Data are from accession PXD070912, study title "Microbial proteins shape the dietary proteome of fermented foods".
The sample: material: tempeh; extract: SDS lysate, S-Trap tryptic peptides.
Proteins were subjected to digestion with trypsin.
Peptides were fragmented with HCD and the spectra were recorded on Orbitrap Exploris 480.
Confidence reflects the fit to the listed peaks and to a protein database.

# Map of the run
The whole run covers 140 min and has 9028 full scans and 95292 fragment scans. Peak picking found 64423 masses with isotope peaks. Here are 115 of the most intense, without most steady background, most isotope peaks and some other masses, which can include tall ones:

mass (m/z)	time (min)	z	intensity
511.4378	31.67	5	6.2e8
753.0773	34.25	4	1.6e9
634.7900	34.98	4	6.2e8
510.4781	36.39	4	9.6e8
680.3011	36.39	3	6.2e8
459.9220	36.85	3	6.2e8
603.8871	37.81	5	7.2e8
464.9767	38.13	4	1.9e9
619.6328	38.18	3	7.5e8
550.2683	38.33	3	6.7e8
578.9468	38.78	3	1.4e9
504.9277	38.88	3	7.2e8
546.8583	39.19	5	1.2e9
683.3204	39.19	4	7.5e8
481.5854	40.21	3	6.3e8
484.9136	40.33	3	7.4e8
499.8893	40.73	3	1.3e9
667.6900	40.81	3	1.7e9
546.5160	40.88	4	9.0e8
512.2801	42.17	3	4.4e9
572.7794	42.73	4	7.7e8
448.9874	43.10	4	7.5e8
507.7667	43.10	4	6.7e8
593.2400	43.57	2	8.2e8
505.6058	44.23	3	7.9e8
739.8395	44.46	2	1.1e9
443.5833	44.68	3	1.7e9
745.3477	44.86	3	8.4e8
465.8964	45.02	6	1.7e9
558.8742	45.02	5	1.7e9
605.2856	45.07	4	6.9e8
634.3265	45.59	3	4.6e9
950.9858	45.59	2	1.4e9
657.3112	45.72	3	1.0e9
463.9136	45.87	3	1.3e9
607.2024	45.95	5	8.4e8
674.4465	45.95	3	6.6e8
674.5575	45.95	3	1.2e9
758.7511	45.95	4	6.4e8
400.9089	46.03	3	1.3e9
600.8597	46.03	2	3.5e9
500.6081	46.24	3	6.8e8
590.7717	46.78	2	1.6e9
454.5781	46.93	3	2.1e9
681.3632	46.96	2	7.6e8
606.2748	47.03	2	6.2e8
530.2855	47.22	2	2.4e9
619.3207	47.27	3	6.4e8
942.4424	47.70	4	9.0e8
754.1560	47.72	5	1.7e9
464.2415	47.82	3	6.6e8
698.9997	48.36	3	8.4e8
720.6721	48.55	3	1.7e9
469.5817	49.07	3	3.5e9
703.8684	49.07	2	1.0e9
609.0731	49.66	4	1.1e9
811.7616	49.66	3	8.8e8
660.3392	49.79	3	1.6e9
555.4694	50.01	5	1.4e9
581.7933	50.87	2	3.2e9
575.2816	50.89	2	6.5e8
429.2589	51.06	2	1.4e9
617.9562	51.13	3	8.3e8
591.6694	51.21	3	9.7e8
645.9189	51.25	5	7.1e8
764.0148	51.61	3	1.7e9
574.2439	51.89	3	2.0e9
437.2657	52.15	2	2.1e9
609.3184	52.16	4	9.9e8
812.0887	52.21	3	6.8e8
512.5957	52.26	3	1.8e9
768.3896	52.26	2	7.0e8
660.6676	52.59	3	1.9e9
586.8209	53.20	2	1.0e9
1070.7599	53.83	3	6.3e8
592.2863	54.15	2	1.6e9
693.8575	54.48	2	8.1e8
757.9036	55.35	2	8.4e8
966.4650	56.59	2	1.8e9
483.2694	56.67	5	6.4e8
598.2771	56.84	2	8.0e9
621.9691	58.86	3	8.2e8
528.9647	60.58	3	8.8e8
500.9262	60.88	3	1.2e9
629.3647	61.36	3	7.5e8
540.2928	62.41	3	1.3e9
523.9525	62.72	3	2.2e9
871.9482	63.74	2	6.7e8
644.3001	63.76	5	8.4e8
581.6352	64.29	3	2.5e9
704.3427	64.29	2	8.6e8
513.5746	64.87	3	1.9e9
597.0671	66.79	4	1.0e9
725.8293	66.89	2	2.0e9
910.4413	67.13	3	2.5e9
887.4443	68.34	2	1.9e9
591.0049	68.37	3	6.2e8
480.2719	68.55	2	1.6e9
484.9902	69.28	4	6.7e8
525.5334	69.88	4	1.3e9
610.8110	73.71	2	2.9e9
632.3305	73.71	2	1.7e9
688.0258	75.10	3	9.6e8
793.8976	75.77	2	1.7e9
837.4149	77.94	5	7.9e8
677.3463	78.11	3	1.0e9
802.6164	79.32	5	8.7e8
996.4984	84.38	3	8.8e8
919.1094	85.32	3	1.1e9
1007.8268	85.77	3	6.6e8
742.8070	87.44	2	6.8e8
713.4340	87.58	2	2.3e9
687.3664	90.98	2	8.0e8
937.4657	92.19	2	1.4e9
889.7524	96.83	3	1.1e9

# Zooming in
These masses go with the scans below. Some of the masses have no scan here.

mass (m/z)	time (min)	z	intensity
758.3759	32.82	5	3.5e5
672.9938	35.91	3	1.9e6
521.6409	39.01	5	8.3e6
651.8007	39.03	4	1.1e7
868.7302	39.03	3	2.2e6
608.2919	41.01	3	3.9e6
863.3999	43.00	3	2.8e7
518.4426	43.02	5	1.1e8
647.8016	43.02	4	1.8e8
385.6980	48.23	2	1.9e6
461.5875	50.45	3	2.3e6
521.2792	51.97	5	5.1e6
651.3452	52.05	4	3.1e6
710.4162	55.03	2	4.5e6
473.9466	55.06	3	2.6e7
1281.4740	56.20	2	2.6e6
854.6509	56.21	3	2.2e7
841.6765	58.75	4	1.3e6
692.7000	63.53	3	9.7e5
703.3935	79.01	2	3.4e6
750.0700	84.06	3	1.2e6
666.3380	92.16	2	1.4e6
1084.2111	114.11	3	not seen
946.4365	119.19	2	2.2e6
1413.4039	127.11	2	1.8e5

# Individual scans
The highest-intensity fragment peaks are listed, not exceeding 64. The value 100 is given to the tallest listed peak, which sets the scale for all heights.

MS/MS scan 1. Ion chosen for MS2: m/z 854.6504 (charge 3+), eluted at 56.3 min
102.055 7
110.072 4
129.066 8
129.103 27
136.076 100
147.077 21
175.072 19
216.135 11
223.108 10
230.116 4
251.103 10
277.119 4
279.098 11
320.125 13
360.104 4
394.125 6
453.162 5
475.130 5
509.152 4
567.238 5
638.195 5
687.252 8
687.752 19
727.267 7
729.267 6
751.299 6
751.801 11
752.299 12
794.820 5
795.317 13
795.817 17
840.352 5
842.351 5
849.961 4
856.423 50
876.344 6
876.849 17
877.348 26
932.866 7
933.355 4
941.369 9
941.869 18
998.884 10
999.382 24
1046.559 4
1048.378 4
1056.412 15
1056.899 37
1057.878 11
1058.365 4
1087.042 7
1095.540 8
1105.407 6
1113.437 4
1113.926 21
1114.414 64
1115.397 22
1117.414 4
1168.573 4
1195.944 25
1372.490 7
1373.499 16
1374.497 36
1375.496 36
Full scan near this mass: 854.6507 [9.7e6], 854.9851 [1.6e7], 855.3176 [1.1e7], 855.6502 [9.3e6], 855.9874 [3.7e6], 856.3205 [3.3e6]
Best candidate: SSYDDDEYSKPC(cam)C(cam)DLC(cam)MC(cam)TR, probable, 90%
Labelled peaks: 102.06 -> immonium E; 136.08 -> immonium Y; 147.08 -> a2; 175.07 -> b2; 320.13 -> b3-H2O; 360.10 -> int DDE; 394.13 -> int YDD; 453.16 -> b4; 475.13 -> int DDDE; 509.15 -> int YDDD; 567.24 -> y4; 727.27 -> y5; 840.35 -> y6; 1115.40 -> y8; 1372.49 -> y10

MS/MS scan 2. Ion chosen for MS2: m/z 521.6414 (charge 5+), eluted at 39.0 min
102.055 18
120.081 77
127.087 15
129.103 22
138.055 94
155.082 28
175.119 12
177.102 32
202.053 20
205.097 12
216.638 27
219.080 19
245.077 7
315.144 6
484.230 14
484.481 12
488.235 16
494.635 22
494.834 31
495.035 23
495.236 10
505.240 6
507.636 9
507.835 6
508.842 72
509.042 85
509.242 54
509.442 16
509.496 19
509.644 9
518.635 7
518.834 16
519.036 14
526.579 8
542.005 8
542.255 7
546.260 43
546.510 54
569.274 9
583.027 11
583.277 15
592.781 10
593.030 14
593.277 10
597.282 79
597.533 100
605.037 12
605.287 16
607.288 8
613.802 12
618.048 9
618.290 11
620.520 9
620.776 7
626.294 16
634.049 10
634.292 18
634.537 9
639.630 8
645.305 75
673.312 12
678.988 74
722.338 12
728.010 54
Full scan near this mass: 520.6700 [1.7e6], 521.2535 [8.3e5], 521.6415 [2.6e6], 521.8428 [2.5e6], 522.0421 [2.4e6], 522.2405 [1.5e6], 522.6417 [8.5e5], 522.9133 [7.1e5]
Best candidate: AM(ox)GFFTGGNKDQTREEEEETRR, secure, 99%
Labelled peaks: 102.06 -> immonium E; 120.08 -> immonium F; 155.08 -> b2-CH4SO; 175.12 -> y1; 216.64 -> y3(2+); 219.08 -> b2; 488.24 -> y11(3+); 508.84 -> precursor-CH4SO(5+); 509.04 -> precursor-CH4SO(5+) isotope; 509.24 -> precursor-CH4SO(5+) 2nd isotope; 509.44 -> precursor-CH4SO(5+) 3rd isotope; 526.58 -> y12(3+); 569.27 -> y13(3+); 607.29 -> y14(3+); 626.29 -> y15(3+); 645.31 -> y16(3+); 678.99 -> y17(3+); 728.01 -> y18(3+)

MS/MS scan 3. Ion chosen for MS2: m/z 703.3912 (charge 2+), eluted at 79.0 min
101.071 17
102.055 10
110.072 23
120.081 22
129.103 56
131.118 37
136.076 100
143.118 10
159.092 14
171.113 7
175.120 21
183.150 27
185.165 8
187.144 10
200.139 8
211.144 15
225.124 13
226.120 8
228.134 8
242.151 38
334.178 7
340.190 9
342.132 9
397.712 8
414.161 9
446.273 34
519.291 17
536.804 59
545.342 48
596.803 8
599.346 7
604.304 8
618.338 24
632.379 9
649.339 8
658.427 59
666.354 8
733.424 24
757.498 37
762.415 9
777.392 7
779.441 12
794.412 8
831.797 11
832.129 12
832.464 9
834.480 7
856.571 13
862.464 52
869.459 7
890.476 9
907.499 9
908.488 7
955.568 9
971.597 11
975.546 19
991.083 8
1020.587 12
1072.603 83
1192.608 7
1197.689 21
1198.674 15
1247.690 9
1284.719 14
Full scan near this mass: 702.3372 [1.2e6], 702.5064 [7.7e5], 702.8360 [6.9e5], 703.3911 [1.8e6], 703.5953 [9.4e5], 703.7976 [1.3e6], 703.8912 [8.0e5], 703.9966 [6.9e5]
Best candidate: GLYPIETISTVGR, secure, 99%
Labelled peaks: 102.06 -> immonium E; 136.08 -> immonium Y; 143.12 -> a2; 171.11 -> b2; 175.12 -> y1; 334.18 -> b3; 340.19 -> int PIE; 519.29 -> y5; 536.80 -> y10(2+); 618.34 -> y11(2+); 632.38 -> y6; 733.42 -> y7; 862.46 -> y8; 975.55 -> y9; 1072.60 -> y10

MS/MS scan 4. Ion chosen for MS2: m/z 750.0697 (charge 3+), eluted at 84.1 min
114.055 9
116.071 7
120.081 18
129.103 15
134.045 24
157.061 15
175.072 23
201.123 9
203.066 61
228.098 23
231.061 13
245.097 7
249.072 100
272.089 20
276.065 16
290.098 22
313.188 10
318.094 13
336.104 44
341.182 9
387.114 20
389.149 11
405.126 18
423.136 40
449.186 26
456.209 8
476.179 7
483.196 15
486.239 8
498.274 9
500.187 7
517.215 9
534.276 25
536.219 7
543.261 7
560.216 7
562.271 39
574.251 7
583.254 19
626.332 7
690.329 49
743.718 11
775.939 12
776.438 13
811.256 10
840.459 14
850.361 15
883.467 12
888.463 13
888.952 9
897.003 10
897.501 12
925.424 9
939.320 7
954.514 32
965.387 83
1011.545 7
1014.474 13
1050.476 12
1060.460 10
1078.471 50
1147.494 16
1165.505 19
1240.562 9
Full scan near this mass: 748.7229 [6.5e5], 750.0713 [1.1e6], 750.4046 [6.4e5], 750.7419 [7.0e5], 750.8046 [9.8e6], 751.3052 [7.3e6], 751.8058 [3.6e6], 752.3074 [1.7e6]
Best candidate: (ac)-ANIDIEGILKQQPDDGRVPK, probable, 90%
Labelled peaks: 114.06 -> b1; 129.10 -> y1-H2O; 228.10 -> b2; 313.19 -> a3; 341.18 -> b3; 456.21 -> b4; 775.94 -> y14(2+); 776.44 -> y14(2+) isotope; 840.46 -> y15(2+); 883.47 -> y8; 897.00 -> y16(2+); 897.50 -> y16(2+) isotope; 954.51 -> y17(2+)
Probably co-isolated: FGPM(ox)IQC(cam)DLSSDD (2+), giving 134.05 -> y1; 249.07 -> y2; 336.10 -> y3; 423.14 -> y4; 449.19 -> b4; 536.22 -> y5; 562.27 -> b5; 690.33 -> b6; 850.36 -> b7; 965.39 -> b8; 1078.47 -> b9; 1165.51 -> b10

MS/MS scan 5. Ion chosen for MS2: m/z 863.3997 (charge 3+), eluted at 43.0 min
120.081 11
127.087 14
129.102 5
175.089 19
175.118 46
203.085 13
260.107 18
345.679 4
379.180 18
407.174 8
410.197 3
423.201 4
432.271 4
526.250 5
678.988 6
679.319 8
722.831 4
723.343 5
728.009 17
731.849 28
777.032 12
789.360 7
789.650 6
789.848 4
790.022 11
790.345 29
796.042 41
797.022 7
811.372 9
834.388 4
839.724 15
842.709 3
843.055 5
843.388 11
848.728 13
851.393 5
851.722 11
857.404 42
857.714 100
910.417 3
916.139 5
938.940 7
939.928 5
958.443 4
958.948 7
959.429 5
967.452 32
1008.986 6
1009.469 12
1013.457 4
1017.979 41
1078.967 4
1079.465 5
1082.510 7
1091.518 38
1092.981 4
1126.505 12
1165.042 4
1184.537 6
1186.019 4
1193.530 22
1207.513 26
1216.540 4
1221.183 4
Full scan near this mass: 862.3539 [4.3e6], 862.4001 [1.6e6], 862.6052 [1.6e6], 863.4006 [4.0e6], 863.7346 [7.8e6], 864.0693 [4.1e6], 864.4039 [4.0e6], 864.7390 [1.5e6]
Best candidate: AMGFFTGGNKDQTREEEEETRR, secure, 99%
Labelled peaks: 120.08 -> immonium F; 175.09 -> a2; 175.12 -> y1; 203.09 -> b2; 260.11 -> b3; 345.68 -> y5(2+); 379.18 -> a4; 407.17 -> b4; 410.20 -> y6(2+); 432.27 -> y3; 722.83 -> y11-H2O(2+); 723.34 -> y11-NH3(2+); 731.85 -> y11(2+); 777.03 -> y19(3+); 789.36 -> y12(2+); 796.04 -> y20(3+); 839.72 -> y21(3+); 857.40 -> precursor-H2O(3+); 857.71 -> precursor-NH3(3+); 910.42 -> y14(2+); 938.94 -> y15(2+); 958.44 -> y16-H2O(2+); 958.95 -> y16-NH3(2+); 967.45 -> y16(2+); 1008.99 -> y17-H2O(2+); 1009.47 -> y17-NH3(2+); 1017.98 -> y17(2+); 1078.97 -> b19(2+); 1079.47 -> b19(2+) isotope; 1082.51 -> y18-H2O(2+); 1091.52 -> y18(2+); 1126.51 -> b11; 1165.04 -> y19(2+); 1184.54 -> y20-H2O(2+); 1216.54 -> y9-NH3

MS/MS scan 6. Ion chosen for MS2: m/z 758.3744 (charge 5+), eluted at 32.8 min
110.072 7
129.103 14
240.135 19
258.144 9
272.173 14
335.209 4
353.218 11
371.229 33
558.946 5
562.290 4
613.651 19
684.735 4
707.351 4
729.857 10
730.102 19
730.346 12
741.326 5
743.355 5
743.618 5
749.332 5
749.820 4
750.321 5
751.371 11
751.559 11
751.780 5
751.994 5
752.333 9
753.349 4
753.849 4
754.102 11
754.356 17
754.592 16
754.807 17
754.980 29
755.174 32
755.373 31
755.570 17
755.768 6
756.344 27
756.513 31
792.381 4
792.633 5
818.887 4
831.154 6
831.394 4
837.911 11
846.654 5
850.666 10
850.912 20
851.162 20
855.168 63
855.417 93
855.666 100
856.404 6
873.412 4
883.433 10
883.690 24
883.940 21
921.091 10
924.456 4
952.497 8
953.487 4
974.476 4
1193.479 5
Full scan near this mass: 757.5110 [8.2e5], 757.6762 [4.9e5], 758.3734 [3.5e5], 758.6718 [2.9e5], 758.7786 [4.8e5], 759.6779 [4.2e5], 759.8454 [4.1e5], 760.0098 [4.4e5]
Best candidate: EKLPGVGGGNNNKEHAHTTTAPTTATNHPADQHEKK, uncertain, 60%
Labelled peaks: 110.07 -> immonium H; 129.10 -> y1-H2O; 240.14 -> b2-H2O; 258.14 -> b2; 353.22 -> b3-H2O; 371.23 -> b3; 558.95 -> y15(3+); 729.86 -> y13-H2O(2+); 730.35 -> y13-NH3(2+); 754.98 -> precursor-NH3(5+); 755.17 -> precursor-NH3(5+) isotope; 755.37 -> precursor-NH3(5+) 2nd isotope; 755.57 -> precursor-NH3(5+) 3rd isotope; 837.91 -> y15(2+); 952.50 -> y8; 974.48 -> y18(2+)

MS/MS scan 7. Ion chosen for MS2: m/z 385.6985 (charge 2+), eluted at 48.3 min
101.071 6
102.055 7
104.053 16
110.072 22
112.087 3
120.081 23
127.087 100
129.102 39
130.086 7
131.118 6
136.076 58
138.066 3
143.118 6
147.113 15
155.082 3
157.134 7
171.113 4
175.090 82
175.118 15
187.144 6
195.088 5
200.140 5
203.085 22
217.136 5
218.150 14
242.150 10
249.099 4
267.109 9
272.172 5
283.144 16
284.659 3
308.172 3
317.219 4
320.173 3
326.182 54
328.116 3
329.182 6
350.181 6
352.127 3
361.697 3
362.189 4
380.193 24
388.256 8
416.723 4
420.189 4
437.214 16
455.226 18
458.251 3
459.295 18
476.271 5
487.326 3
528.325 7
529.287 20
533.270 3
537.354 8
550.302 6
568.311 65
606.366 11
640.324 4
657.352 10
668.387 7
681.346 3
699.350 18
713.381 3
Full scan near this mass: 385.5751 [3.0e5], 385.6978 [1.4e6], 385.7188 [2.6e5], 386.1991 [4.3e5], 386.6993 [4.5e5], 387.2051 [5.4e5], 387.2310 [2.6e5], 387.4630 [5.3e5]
Best candidate: AMLEHGI, probable, 95%
Labelled peaks: 102.06 -> immonium E; 104.05 -> immonium M; 110.07 -> immonium H; 171.11 -> y2-H2O; 175.09 -> a2; 203.09 -> b2; 284.66 -> y5(2+); 308.17 -> y3-H2O; 326.18 -> y3; 350.18 -> y6(2+); 380.19 -> int LEH; 437.21 -> y4-H2O; 455.23 -> y4; 550.30 -> y5-H2O; 568.31 -> y5; 681.35 -> y6-H2O; 699.35 -> y6

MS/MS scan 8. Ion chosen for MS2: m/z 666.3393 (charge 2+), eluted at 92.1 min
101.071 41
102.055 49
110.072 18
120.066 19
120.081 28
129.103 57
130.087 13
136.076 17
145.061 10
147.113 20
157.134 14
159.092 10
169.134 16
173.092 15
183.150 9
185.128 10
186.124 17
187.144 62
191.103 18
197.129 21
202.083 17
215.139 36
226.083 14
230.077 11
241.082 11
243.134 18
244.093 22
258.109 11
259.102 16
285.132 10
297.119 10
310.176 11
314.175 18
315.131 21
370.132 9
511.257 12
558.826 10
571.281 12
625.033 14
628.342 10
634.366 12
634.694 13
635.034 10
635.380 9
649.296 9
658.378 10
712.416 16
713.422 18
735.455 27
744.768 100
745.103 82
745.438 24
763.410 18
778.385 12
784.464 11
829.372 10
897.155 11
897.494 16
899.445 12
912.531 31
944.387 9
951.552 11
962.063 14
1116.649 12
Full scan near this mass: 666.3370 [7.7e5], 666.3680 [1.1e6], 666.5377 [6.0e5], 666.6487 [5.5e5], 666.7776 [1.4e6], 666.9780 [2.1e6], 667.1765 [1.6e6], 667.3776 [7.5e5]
Best candidate: ENAITIGEALEAT, probable, 85%
Labelled peaks: 102.06 -> a1; 120.07 -> y1; 173.09 -> y2-H2O; 191.10 -> y2; 226.08 -> b2-H2O; 244.09 -> b2; 297.12 -> b3-H2O; 315.13 -> b3; 511.26 -> b5-H2O; 899.45 -> b9

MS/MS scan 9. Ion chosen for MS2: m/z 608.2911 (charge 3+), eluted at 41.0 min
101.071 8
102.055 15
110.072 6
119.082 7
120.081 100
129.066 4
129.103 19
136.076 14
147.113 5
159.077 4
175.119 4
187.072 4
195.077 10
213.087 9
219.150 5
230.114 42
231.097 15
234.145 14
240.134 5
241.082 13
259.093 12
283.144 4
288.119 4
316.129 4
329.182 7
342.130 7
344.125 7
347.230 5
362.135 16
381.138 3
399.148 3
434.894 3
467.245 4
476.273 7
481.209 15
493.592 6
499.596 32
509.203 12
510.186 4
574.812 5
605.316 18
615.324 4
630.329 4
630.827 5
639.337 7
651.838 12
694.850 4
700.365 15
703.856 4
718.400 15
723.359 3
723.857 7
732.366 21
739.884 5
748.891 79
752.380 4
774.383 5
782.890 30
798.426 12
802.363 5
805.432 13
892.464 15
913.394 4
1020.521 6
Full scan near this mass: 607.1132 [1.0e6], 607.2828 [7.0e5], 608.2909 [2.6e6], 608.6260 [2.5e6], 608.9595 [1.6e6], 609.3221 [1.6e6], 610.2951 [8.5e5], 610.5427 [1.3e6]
Best candidate: EETGEEKQSSLEEISK, secure, 99%
Labelled peaks: 101.07 -> immonium Q; 102.06 -> a1; 129.10 -> y1-H2O; 147.11 -> y1; 231.10 -> a2; 234.15 -> y2; 241.08 -> b2-H2O; 259.09 -> b2; 288.12 -> int ETG; 342.13 -> b3-H2O; 347.23 -> y3; 399.15 -> b4-H2O; 476.27 -> y4; 574.81 -> y10(2+); 605.32 -> y5; 630.33 -> y11-H2O(2+); 630.83 -> y11-NH3(2+); 639.34 -> y11(2+); 694.85 -> y12-H2O(2+); 703.86 -> y12(2+); 718.40 -> y6; 723.36 -> y13-H2O(2+); 723.86 -> y13-NH3(2+); 732.37 -> y13(2+); 774.38 -> y14-NH3(2+); 782.89 -> y14(2+); 805.43 -> y7; 892.46 -> y8; 913.39 -> b8-H2O; 1020.52 -> y9

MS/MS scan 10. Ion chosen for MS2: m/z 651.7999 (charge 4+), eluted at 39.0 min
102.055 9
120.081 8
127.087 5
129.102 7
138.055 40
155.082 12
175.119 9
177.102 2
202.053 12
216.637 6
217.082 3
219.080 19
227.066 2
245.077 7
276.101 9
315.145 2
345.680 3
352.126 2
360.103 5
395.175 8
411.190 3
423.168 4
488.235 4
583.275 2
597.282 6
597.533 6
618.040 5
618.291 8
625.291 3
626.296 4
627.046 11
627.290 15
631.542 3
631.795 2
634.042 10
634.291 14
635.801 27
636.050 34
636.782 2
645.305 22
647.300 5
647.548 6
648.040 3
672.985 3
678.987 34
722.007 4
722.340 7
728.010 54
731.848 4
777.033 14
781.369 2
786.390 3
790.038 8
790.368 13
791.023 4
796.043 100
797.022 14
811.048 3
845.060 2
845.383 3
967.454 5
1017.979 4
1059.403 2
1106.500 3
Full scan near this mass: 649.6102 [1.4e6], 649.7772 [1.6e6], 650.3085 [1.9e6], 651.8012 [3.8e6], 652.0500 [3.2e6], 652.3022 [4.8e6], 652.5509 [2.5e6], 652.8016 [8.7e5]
The same neutral mass as scan 2, at another charge and at about the same time. The peaks in common include that scan's b2, y1, y3(2+), y11(3+), y15(3+), y16(3+), y17(3+) and y18(3+).
Best candidate: AM(ox)GFFTGGNKDQTREEEEETRR, secure, 99%
Labelled peaks: 102.06 -> immonium E; 120.08 -> immonium F; 155.08 -> b2-CH4SO; 175.12 -> y1; 216.64 -> y3(2+); 219.08 -> b2; 276.10 -> b3; 345.68 -> y5(2+); 395.18 -> a4; 423.17 -> b4; 488.24 -> y11(3+); 597.28 -> y20(4+); 597.53 -> y20(4+) isotope; 626.30 -> y15(3+); 634.04 -> y21(4+); 634.29 -> y21(4+) isotope; 635.80 -> precursor-CH4SO(4+); 636.05 -> precursor-CH4SO(4+) isotope; 645.31 -> y16(3+); 647.30 -> precursor-H2O(4+); 647.55 -> precursor-NH3(4+); 678.99 -> y17(3+); 728.01 -> y18(3+); 731.85 -> y11(2+); 777.03 -> y19(3+); 796.04 -> y20(3+); 845.06 -> y21(3+); 967.45 -> y16(2+); 1017.98 -> y17(2+)

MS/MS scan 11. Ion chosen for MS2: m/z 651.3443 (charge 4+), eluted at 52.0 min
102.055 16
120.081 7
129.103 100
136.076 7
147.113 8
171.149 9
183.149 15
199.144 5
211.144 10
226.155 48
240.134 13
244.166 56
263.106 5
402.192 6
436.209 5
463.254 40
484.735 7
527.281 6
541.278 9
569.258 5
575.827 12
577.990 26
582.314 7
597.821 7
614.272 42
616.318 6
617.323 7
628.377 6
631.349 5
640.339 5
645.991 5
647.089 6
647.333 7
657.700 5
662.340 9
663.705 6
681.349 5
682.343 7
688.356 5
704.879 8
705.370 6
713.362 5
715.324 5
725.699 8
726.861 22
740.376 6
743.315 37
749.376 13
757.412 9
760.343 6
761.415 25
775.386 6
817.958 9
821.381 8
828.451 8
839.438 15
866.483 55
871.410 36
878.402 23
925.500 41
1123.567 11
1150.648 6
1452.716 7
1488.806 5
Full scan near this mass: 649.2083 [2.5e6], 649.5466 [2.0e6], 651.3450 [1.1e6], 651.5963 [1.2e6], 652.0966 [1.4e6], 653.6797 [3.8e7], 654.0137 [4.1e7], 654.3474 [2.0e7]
Best candidate: MRNPDEKPILEEPKPAEAEALPK, secure, 99%
Labelled peaks: 102.06 -> immonium E; 129.10 -> y1-H2O; 147.11 -> y1; 183.15 -> int PI-CO; 211.14 -> int PI; 226.16 -> y2-H2O; 244.17 -> y2; 402.19 -> b3; 436.21 -> b7(2+); 463.25 -> y9(2+); 484.74 -> b8(2+); 541.28 -> b9(2+); 569.26 -> int PAEAEA; 575.83 -> y11(2+); 577.99 -> y16(3+); 582.31 -> int PILEE; 597.82 -> b10(2+); 614.27 -> b5; 631.35 -> y12-H2O(2+); 647.09 -> precursor-NH3(4+); 662.34 -> b11(2+); 663.71 -> y18(3+); 715.32 -> a6; 725.70 -> b19(3+); 726.86 -> b12(2+); 743.32 -> b6; 749.38 -> b20(3+); 757.41 -> y7; 761.42 -> y14(2+); 775.39 -> b13(2+); 817.96 -> y15(2+); 828.45 -> y8; 839.44 -> b14(2+); 866.48 -> y16(2+); 871.41 -> b7; 925.50 -> y9; 1123.57 -> b20(2+); 1150.65 -> y11; 1452.72 -> b12

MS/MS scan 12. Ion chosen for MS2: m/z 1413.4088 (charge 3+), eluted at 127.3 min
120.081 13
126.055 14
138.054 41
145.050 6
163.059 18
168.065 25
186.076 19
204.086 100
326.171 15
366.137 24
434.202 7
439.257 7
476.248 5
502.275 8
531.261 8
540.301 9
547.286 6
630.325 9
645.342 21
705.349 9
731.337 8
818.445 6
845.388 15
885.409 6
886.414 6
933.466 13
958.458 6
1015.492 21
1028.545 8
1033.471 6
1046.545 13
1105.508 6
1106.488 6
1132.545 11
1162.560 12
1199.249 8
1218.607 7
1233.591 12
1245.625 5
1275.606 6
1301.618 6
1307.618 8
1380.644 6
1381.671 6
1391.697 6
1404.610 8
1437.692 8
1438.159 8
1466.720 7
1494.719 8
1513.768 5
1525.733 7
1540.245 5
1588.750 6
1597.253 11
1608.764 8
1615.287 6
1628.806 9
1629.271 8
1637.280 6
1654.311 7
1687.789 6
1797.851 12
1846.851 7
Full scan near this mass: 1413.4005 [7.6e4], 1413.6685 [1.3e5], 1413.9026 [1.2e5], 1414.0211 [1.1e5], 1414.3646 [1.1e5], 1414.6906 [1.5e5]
Best candidate: AELSEQDIFVIPAGYPVVVNATSNLN(deam)FFAIGINAENNQR picked at isotope +2, favoured, 70%; else AELSEQDIFVIPAGYPVVVNATSNLNFFAIGINAENNQR picked at isotope +3, outside chance, 15%
Labelled peaks, taking the likeliest candidate: 120.08 -> immonium F; 531.26 -> y4; 731.34 -> y6; 845.39 -> y7; 886.41 -> b8; 958.46 -> y8; 1015.49 -> y9; 1033.47 -> b9; 1132.55 -> b10; 1245.63 -> b11; 1608.76 -> y14

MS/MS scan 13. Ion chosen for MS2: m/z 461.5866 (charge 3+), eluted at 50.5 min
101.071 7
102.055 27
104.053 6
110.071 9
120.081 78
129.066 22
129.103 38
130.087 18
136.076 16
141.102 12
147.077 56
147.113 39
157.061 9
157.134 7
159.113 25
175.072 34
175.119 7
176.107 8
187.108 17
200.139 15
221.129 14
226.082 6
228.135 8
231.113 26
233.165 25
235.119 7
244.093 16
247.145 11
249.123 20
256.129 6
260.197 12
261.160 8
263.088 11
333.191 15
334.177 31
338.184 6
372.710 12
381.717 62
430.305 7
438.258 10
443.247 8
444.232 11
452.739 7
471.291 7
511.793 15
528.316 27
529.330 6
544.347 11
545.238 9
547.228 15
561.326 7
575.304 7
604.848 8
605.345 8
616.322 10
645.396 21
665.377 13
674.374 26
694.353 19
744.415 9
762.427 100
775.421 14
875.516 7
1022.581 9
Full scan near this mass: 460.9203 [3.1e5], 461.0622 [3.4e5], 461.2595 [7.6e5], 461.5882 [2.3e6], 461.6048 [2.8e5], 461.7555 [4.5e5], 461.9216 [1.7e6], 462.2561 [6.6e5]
Best candidate: SSSVFIPHGPGAVK, secure, 99%
Labelled peaks: 101.07 -> int GA-CO; 110.07 -> immonium H; 120.08 -> immonium F; 129.07 -> int GA; 129.10 -> y1-H2O; 130.09 -> y1-NH3; 147.08 -> a2; 147.11 -> y1; 157.06 -> b2-H2O; 159.11 -> y3(2+); 175.07 -> b2; 187.11 -> int SV; 228.14 -> int GAV; 233.17 -> int FI-CO; 235.12 -> int PH; 244.09 -> b3-H2O; 247.15 -> int VF; 261.16 -> int FI; 333.19 -> y7(2+); 334.18 -> int SVF; 381.72 -> y8(2+); 438.26 -> y9(2+); 471.29 -> y5; 511.79 -> y10(2+); 528.32 -> y6; 561.33 -> y11(2+); 604.85 -> y12(2+); 605.35 -> y12(2+) isotope; 665.38 -> y7; 762.43 -> y8; 875.52 -> y9; 1022.58 -> y10

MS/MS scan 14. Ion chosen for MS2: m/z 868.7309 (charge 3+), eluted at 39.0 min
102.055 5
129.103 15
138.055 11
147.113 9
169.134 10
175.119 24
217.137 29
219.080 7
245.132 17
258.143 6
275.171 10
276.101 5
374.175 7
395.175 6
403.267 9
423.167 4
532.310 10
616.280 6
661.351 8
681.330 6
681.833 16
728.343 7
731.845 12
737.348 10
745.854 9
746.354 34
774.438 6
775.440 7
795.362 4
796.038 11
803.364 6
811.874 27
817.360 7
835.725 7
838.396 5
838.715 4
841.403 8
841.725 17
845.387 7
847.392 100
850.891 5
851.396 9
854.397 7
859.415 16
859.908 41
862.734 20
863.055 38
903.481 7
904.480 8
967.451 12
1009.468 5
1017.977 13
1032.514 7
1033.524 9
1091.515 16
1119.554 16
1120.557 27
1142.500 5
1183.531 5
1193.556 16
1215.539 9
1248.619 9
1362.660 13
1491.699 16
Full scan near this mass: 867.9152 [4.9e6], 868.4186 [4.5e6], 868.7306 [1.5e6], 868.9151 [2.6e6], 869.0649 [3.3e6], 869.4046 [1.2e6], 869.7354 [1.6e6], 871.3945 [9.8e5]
Same neutral mass as scan 10, at another charge and at about the same time. Recurring here: that scan's b2, b3, b4, y1, y11(2+), y16(2+), y17(2+) and y20(3+).
Best candidate: AM(ox)GFFTGGNKDQTREEEEETRR, probable, 90%
Labelled peaks: 102.06 -> immonium E; 175.12 -> y1; 219.08 -> b2; 276.10 -> b3; 395.18 -> a4; 423.17 -> b4; 731.85 -> y11(2+); 796.04 -> y20(3+); 847.39 -> precursor-CH4SO(3+); 862.73 -> precursor-H2O(3+); 863.06 -> precursor-NH3(3+); 967.45 -> y16(2+); 1009.47 -> b10-H2O; 1017.98 -> y17(2+); 1091.52 -> y18(2+); 1142.50 -> b11; 1193.56 -> y20(2+); 1215.54 -> b21(2+)
Probably co-isolated: IMENQSEELEEKQK (2+), giving 147.11 -> y1; 245.13 -> b2; 275.17 -> y2; 374.18 -> b3; 403.27 -> y3; 532.31 -> y4; 616.28 -> b5; 661.35 -> y5; 774.44 -> y6; 903.48 -> y7; 1119.55 -> y9

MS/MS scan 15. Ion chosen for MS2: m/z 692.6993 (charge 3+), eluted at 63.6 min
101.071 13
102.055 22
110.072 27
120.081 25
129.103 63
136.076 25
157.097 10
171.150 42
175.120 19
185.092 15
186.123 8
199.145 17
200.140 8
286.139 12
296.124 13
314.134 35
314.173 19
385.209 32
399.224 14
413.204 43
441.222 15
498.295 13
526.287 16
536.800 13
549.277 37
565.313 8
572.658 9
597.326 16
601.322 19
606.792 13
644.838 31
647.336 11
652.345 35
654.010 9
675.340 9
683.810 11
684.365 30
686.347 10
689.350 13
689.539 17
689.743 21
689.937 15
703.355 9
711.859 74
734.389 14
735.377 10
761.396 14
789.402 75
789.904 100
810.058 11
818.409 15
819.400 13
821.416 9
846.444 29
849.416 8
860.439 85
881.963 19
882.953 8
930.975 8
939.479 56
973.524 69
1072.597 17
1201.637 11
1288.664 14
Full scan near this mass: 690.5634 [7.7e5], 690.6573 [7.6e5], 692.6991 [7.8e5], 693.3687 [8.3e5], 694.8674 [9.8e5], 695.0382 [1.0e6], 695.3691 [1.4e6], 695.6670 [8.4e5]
Best candidate: VVDALGVPIDGRGALSDHER, secure, 99%
Labelled peaks: 102.06 -> immonium E; 110.07 -> immonium H; 171.15 -> a2; 175.12 -> y1; 199.15 -> b2; 286.14 -> int VDA; 314.17 -> b3; 385.21 -> b4; 399.22 -> int VDAL; 441.22 -> y3; 498.30 -> b5; 549.28 -> y10(2+); 606.79 -> y11(2+); 711.86 -> y13(2+); 761.40 -> y14(2+); 789.90 -> y15(2+); 846.44 -> y16(2+); 881.96 -> y17(2+); 930.98 -> y18-NH3(2+); 939.48 -> y18(2+)

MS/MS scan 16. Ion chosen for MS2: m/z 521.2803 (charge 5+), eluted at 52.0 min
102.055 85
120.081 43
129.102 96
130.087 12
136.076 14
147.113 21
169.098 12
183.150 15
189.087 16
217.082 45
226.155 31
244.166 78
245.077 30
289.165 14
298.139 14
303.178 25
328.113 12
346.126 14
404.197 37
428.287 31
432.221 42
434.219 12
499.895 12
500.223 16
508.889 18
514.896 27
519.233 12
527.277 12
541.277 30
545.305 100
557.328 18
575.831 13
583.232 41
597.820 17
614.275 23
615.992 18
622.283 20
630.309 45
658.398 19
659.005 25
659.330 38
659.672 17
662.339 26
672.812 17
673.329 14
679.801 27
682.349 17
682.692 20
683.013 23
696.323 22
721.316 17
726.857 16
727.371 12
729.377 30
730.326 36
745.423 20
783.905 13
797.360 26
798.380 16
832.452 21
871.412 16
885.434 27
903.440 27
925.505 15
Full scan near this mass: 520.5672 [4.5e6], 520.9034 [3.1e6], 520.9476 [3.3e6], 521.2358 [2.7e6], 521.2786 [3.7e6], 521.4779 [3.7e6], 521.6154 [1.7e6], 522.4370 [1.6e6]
Same neutral mass as scan 11, in a different charge state and at about the same time. Recurring here: scan 11's b9(2+), b10(2+), b11(2+), b12(2+), y1, y2, y9 and y11(2+).
Best candidate: MRNPDEKPILEEPKPAEAEALPK, secure, 99%
Labelled peaks: 102.06 -> immonium E; 129.10 -> y1-H2O; 130.09 -> y1-NH3; 147.11 -> y1; 226.16 -> y2-H2O; 244.17 -> y2; 298.14 -> int PAE; 428.29 -> y4; 541.28 -> b9(2+); 557.33 -> y5; 575.83 -> y11(2+); 597.82 -> b10(2+); 614.28 -> b5; 615.99 -> b16(3+); 659.01 -> b17(3+); 662.34 -> b11(2+); 682.69 -> b18(3+); 726.86 -> b12(2+); 871.41 -> b7; 925.51 -> y9

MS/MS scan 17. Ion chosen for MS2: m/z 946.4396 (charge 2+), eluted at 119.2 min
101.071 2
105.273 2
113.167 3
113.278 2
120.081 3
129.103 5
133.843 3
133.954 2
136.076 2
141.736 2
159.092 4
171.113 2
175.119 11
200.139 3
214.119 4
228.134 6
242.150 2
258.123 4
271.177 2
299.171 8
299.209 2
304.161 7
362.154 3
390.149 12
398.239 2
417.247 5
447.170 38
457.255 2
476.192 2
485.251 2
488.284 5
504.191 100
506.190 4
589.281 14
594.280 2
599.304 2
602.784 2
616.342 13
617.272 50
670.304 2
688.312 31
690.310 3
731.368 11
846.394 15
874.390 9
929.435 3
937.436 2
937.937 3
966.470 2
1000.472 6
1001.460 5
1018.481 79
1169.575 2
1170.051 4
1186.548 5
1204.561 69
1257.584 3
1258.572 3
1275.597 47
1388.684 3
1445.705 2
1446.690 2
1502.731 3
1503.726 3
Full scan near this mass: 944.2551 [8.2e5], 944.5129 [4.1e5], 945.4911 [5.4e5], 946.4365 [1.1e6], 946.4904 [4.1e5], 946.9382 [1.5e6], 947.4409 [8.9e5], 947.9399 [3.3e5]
Best candidate: C(pyrocam)FVGGLAWATDDQALER, favoured, 70%
Labelled peaks: 101.07 -> immonium Q; 120.08 -> immonium F; 159.09 -> immonium W; 171.11 -> int GL; 175.12 -> y1; 214.12 -> int VGG; 228.13 -> int GGL; 242.15 -> int GLA; 258.12 -> int AW; 299.17 -> int GGLA; 304.16 -> y2; 362.15 -> a3; 390.15 -> b3; 417.25 -> y3; 447.17 -> b4; 488.28 -> y4; 504.19 -> b5; 589.28 -> a6; 602.78 -> y10(2+); 616.34 -> y5; 617.27 -> b6; 670.30 -> b7-H2O; 688.31 -> b7; 731.37 -> y6; 846.39 -> y7; 874.39 -> b8; 929.44 -> y8-H2O; 937.44 -> precursor-H2O(2+); 937.94 -> precursor-H2O(2+) isotope; 1000.47 -> y9-H2O; 1001.46 -> y9-NH3; 1018.48 -> y9; 1186.55 -> y10-H2O; 1204.56 -> y10; 1257.58 -> y11-H2O; 1258.57 -> y11-NH3; 1275.60 -> y11; 1388.68 -> y12; 1445.71 -> y13; 1502.73 -> y14; 1503.73 -> y14 isotope

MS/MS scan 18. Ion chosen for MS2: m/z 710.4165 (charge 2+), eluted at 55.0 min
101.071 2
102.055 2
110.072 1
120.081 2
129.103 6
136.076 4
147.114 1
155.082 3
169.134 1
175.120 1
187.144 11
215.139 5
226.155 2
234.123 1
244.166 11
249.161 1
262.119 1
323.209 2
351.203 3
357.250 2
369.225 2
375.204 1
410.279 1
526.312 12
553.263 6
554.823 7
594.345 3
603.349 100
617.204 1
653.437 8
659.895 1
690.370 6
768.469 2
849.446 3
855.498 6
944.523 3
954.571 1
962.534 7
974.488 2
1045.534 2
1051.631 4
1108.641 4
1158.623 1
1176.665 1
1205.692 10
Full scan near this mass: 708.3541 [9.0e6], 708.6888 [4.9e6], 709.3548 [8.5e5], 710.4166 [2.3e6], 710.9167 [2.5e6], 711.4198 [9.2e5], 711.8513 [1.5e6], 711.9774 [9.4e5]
Best candidate: TLPGPVSDPAKLPK, secure, 99%
Labelled peaks: 129.10 -> y1-H2O; 147.11 -> y1; 155.08 -> int PG; 187.14 -> a2; 215.14 -> b2; 226.16 -> y2-H2O; 244.17 -> y2; 351.20 -> b4-H2O; 357.25 -> y3; 410.28 -> int PAKL; 526.31 -> y10(2+); 553.26 -> int PGPVSD; 554.82 -> y11(2+); 594.35 -> y12-H2O(2+); 603.35 -> y12(2+); 653.44 -> y6; 659.90 -> y13(2+); 768.47 -> y7; 855.50 -> y8; 954.57 -> y9; 1108.64 -> y11; 1176.67 -> b12; 1205.69 -> y12

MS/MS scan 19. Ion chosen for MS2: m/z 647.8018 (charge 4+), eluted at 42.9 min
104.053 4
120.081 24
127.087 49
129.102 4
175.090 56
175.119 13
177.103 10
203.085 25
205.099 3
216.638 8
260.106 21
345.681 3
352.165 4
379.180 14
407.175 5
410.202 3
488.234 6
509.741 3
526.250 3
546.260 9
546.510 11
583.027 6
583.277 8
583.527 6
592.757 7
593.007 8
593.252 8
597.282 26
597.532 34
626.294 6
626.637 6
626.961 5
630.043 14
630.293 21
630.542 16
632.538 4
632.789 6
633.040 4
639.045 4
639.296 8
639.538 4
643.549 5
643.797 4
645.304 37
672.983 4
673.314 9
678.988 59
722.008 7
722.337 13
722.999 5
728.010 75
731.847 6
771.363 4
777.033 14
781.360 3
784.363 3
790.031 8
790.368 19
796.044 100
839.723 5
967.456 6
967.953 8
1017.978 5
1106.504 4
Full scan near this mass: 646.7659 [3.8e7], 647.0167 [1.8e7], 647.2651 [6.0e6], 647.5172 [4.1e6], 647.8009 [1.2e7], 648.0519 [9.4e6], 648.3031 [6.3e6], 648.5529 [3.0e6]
Same neutral mass as scan 5, in a different charge state and at about the same time. The peaks in common include scan 5's y5(2+), y6(2+), y11(2+), y16(2+), y17(2+), y19(3+), y20(3+) and y21(3+).
Best candidate: AMGFFTGGNKDQTREEEEETRR, secure, 99%
Labelled peaks: 104.05 -> immonium M; 120.08 -> immonium F; 175.09 -> a2; 175.12 -> y1; 177.10 -> int GF-CO; 203.09 -> b2; 205.10 -> int GF; 216.64 -> y3(2+); 260.11 -> b3; 345.68 -> y5(2+); 352.17 -> int GFF; 379.18 -> a4; 407.18 -> b4; 410.20 -> y6(2+); 488.23 -> y11(3+); 583.03 -> y19(4+); 583.28 -> y19(4+) isotope; 583.53 -> y19(4+) 2nd isotope; 597.28 -> y20(4+); 597.53 -> y20(4+) isotope; 626.29 -> y15(3+); 630.04 -> y21(4+); 630.29 -> y21(4+) isotope; 630.54 -> y21(4+) 2nd isotope; 643.55 -> precursor-NH3(4+); 643.80 -> precursor-NH3(4+) isotope; 645.30 -> y16(3+); 678.99 -> y17(3+); 728.01 -> y18(3+); 731.85 -> y11(2+); 777.03 -> y19(3+); 796.04 -> y20(3+); 839.72 -> y21(3+); 967.46 -> y16(2+); 967.95 -> y16(2+) isotope; 1017.98 -> y17(2+)

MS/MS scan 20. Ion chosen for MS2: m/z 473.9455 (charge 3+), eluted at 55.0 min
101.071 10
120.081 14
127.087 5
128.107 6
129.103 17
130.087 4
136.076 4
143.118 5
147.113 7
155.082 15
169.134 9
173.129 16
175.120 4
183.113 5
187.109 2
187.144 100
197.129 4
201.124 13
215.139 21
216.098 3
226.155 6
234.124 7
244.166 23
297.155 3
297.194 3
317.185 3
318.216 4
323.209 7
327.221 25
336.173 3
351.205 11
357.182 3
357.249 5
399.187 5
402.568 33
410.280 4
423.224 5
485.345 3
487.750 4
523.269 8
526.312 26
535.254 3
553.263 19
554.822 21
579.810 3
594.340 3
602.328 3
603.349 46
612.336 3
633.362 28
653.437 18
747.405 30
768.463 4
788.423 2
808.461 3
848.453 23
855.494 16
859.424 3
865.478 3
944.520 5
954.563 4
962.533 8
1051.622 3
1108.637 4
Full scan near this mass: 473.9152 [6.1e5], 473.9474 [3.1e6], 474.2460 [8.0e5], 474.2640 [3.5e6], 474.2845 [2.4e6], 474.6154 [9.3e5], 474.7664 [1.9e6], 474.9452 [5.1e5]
Same neutral mass as scan 18, in a different charge state and at about the same time. Shared peaks include scan 18's y6, y7, y8, y9, y10(2+), y11, y11(2+) and y12(2+).
Best candidate: TLPGPVSDPAKLPK, secure, 99%
Labelled peaks: 127.09 -> int PG-CO; 129.10 -> y1-H2O; 130.09 -> y1-NH3; 147.11 -> y1; 155.08 -> int PG; 187.11 -> int VS; 187.14 -> a2; 197.13 -> b2-H2O; 215.14 -> b2; 226.16 -> y2-H2O; 244.17 -> y2; 297.19 -> int PAK; 327.22 -> y6(2+); 351.21 -> b4-H2O; 357.25 -> y3; 399.19 -> int PVSD; 402.57 -> y12(3+); 410.28 -> int PAKL; 485.35 -> y4; 526.31 -> y10(2+); 553.26 -> int PGPVSD; 554.82 -> y11(2+); 594.34 -> y12-H2O(2+); 603.35 -> y12(2+); 653.44 -> y6; 768.46 -> y7; 855.49 -> y8; 954.56 -> y9; 1051.62 -> y10; 1108.64 -> y11

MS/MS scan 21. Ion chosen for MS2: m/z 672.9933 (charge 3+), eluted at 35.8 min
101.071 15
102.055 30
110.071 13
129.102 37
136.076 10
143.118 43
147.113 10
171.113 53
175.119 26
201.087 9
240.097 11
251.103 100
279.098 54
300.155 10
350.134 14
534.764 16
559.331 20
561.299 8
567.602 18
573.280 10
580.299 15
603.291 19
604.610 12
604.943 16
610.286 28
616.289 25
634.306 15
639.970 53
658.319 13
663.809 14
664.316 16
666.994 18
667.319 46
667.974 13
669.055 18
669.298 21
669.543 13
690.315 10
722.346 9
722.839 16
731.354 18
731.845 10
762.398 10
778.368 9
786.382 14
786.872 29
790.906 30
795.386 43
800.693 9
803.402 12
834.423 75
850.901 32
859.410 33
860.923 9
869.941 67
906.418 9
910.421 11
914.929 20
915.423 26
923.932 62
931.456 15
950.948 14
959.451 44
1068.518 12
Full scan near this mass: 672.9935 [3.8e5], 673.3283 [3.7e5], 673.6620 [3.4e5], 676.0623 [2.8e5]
Best candidate: DYASGGAQKTKDYASGAAQK, probable, 90%
Labelled peaks: 101.07 -> immonium Q; 129.10 -> y1-H2O; 136.08 -> immonium Y; 147.11 -> y1; 251.10 -> a2; 279.10 -> b2; 350.13 -> b3; 561.30 -> y6; 580.30 -> y18(3+); 666.99 -> precursor-H2O(3+); 667.32 -> precursor-NH3(3+); 762.40 -> y15(2+); 778.37 -> y8-NH3; 790.91 -> y16(2+); 834.42 -> y17(2+); 869.94 -> y18(2+); 910.42 -> y9

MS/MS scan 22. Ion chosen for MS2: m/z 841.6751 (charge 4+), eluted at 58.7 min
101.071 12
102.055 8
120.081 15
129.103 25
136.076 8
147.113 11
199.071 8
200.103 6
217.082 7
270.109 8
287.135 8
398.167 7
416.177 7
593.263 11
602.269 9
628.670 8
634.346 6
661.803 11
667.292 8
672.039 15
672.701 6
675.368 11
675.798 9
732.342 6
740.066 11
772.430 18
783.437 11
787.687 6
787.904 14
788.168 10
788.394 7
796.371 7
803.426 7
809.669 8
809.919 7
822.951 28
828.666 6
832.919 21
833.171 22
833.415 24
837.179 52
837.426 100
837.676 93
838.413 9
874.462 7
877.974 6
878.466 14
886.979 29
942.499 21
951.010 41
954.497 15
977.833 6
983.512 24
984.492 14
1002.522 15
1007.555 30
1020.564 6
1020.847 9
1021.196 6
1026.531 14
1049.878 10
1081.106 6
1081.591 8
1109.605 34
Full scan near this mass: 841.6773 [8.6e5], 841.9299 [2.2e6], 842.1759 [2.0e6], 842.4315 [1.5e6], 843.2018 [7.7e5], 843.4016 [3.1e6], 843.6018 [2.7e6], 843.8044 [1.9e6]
Best candidate: ESAQSGKDNTQGFLQQTGEKVKGAAQGATEAVK, probable, 90%
Labelled peaks: 101.07 -> immonium Q; 102.06 -> a1; 120.08 -> immonium F; 129.10 -> y1-H2O; 147.11 -> y1; 199.07 -> b2-H2O; 200.10 -> int AQ; 217.08 -> b2; 270.11 -> b3-H2O; 287.14 -> int SAQ; 398.17 -> b4-H2O; 416.18 -> b4; 593.26 -> b12-H2O(2+); 602.27 -> b12(2+); 634.35 -> y19(3+); 667.29 -> b13-NH3(2+); 672.04 -> y20(3+); 675.37 -> y7; 675.80 -> b13(2+); 732.34 -> b14(2+); 740.07 -> y22(3+); 772.43 -> y16(2+); 796.37 -> b15(2+); 803.43 -> y8; 822.95 -> y17(2+); 837.18 -> precursor-H2O(4+); 837.43 -> precursor-NH3(4+); 837.68 -> precursor-NH3(4+) isotope; 874.46 -> y9; 877.97 -> y18-H2O(2+); 878.47 -> y18-NH3(2+); 886.98 -> y18(2+); 942.50 -> y19-NH3(2+); 951.01 -> y19(2+); 954.50 -> y28(3+); 983.51 -> y29(3+); 1002.52 -> y11; 1007.56 -> y20(2+); 1049.88 -> y31(3+); 1109.61 -> y22(2+)

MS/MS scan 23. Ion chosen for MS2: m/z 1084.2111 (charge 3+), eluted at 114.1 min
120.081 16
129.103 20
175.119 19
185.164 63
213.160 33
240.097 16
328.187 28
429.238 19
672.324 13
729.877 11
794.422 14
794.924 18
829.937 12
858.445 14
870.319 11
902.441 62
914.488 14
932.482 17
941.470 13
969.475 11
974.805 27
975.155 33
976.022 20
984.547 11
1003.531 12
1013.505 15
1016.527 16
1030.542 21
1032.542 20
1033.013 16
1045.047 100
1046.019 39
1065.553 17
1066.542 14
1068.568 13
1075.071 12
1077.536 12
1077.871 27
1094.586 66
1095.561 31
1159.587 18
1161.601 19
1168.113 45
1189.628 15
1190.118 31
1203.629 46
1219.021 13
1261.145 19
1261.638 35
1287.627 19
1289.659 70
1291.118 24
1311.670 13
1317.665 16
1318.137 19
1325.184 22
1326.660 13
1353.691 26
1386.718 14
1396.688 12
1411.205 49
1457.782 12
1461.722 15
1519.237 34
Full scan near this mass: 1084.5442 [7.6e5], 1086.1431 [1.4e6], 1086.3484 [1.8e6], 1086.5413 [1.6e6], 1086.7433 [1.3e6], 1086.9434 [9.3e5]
Best candidate: LVDAN(deam)GTGDAFVGGFLSQLVQEKPIEEC(cam)VR picked at isotope +1, probable, 90%
Labelled peaks: 120.08 -> immonium F; 175.12 -> y1; 185.16 -> a2; 213.16 -> b2; 328.19 -> b3; 672.32 -> b7; 902.44 -> y7; 914.49 -> y15(2+); 1013.51 -> y8-NH3; 1016.53 -> y17(2+); 1030.54 -> y8; 1045.05 -> y18(2+); 1077.87 -> precursor-H2O(3+); 1094.59 -> y19(2+); 1159.59 -> y9; 1168.11 -> y20(2+); 1203.63 -> y21(2+); 1261.15 -> y22(2+); 1261.64 -> y22(2+) isotope; 1287.63 -> y10; 1289.66 -> y23(2+); 1386.72 -> y11; 1461.72 -> y27(2+); 1519.24 -> y28(2+)

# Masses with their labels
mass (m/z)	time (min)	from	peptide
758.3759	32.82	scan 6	EKLPGVGGGNNNKEHAHTTTAPTTATNHPADQHEKK (uncertain)
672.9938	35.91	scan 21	DYASGGAQKTKDYASGAAQK
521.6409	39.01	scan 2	AM(ox)GFFTGGNKDQTREEEEETRR
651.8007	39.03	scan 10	AM(ox)GFFTGGNKDQTREEEEETRR
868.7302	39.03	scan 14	AM(ox)GFFTGGNKDQTREEEEETRR
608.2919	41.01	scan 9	EETGEEKQSSLEEISK
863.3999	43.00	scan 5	AMGFFTGGNKDQTREEEEETRR
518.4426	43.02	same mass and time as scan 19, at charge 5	AMGFFTGGNKDQTREEEEETRR
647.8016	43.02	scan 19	AMGFFTGGNKDQTREEEEETRR
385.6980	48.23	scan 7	AMLEHGI
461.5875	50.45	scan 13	SSSVFIPHGPGAVK
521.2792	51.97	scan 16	MRNPDEKPILEEPKPAEAEALPK
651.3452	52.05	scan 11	MRNPDEKPILEEPKPAEAEALPK
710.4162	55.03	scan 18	TLPGPVSDPAKLPK
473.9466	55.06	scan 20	TLPGPVSDPAKLPK
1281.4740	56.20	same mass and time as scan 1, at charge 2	SSYDDDEYSKPC(cam)C(cam)DLC(cam)MC(cam)TR
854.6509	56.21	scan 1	SSYDDDEYSKPC(cam)C(cam)DLC(cam)MC(cam)TR
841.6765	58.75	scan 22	ESAQSGKDNTQGFLQQTGEKVKGAAQGATEAVK
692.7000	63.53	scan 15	VVDALGVPIDGRGALSDHER
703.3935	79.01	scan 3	GLYPIETISTVGR
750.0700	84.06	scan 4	(ac)-ANIDIEGILKQQPDDGRVPK
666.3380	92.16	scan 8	ENAITIGEALEAT
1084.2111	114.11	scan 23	LVDAN(deam)GTGDAFVGGFLSQLVQEKPIEEC(cam)VR picked at isotope +1
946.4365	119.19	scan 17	C(pyrocam)FVGGLAWATDDQALER (uncertain)
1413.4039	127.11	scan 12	AELSEQDIFVIPAGYPVVVNATSNLN(deam)FFAIGINAENNQR picked at isotope +2 (uncertain)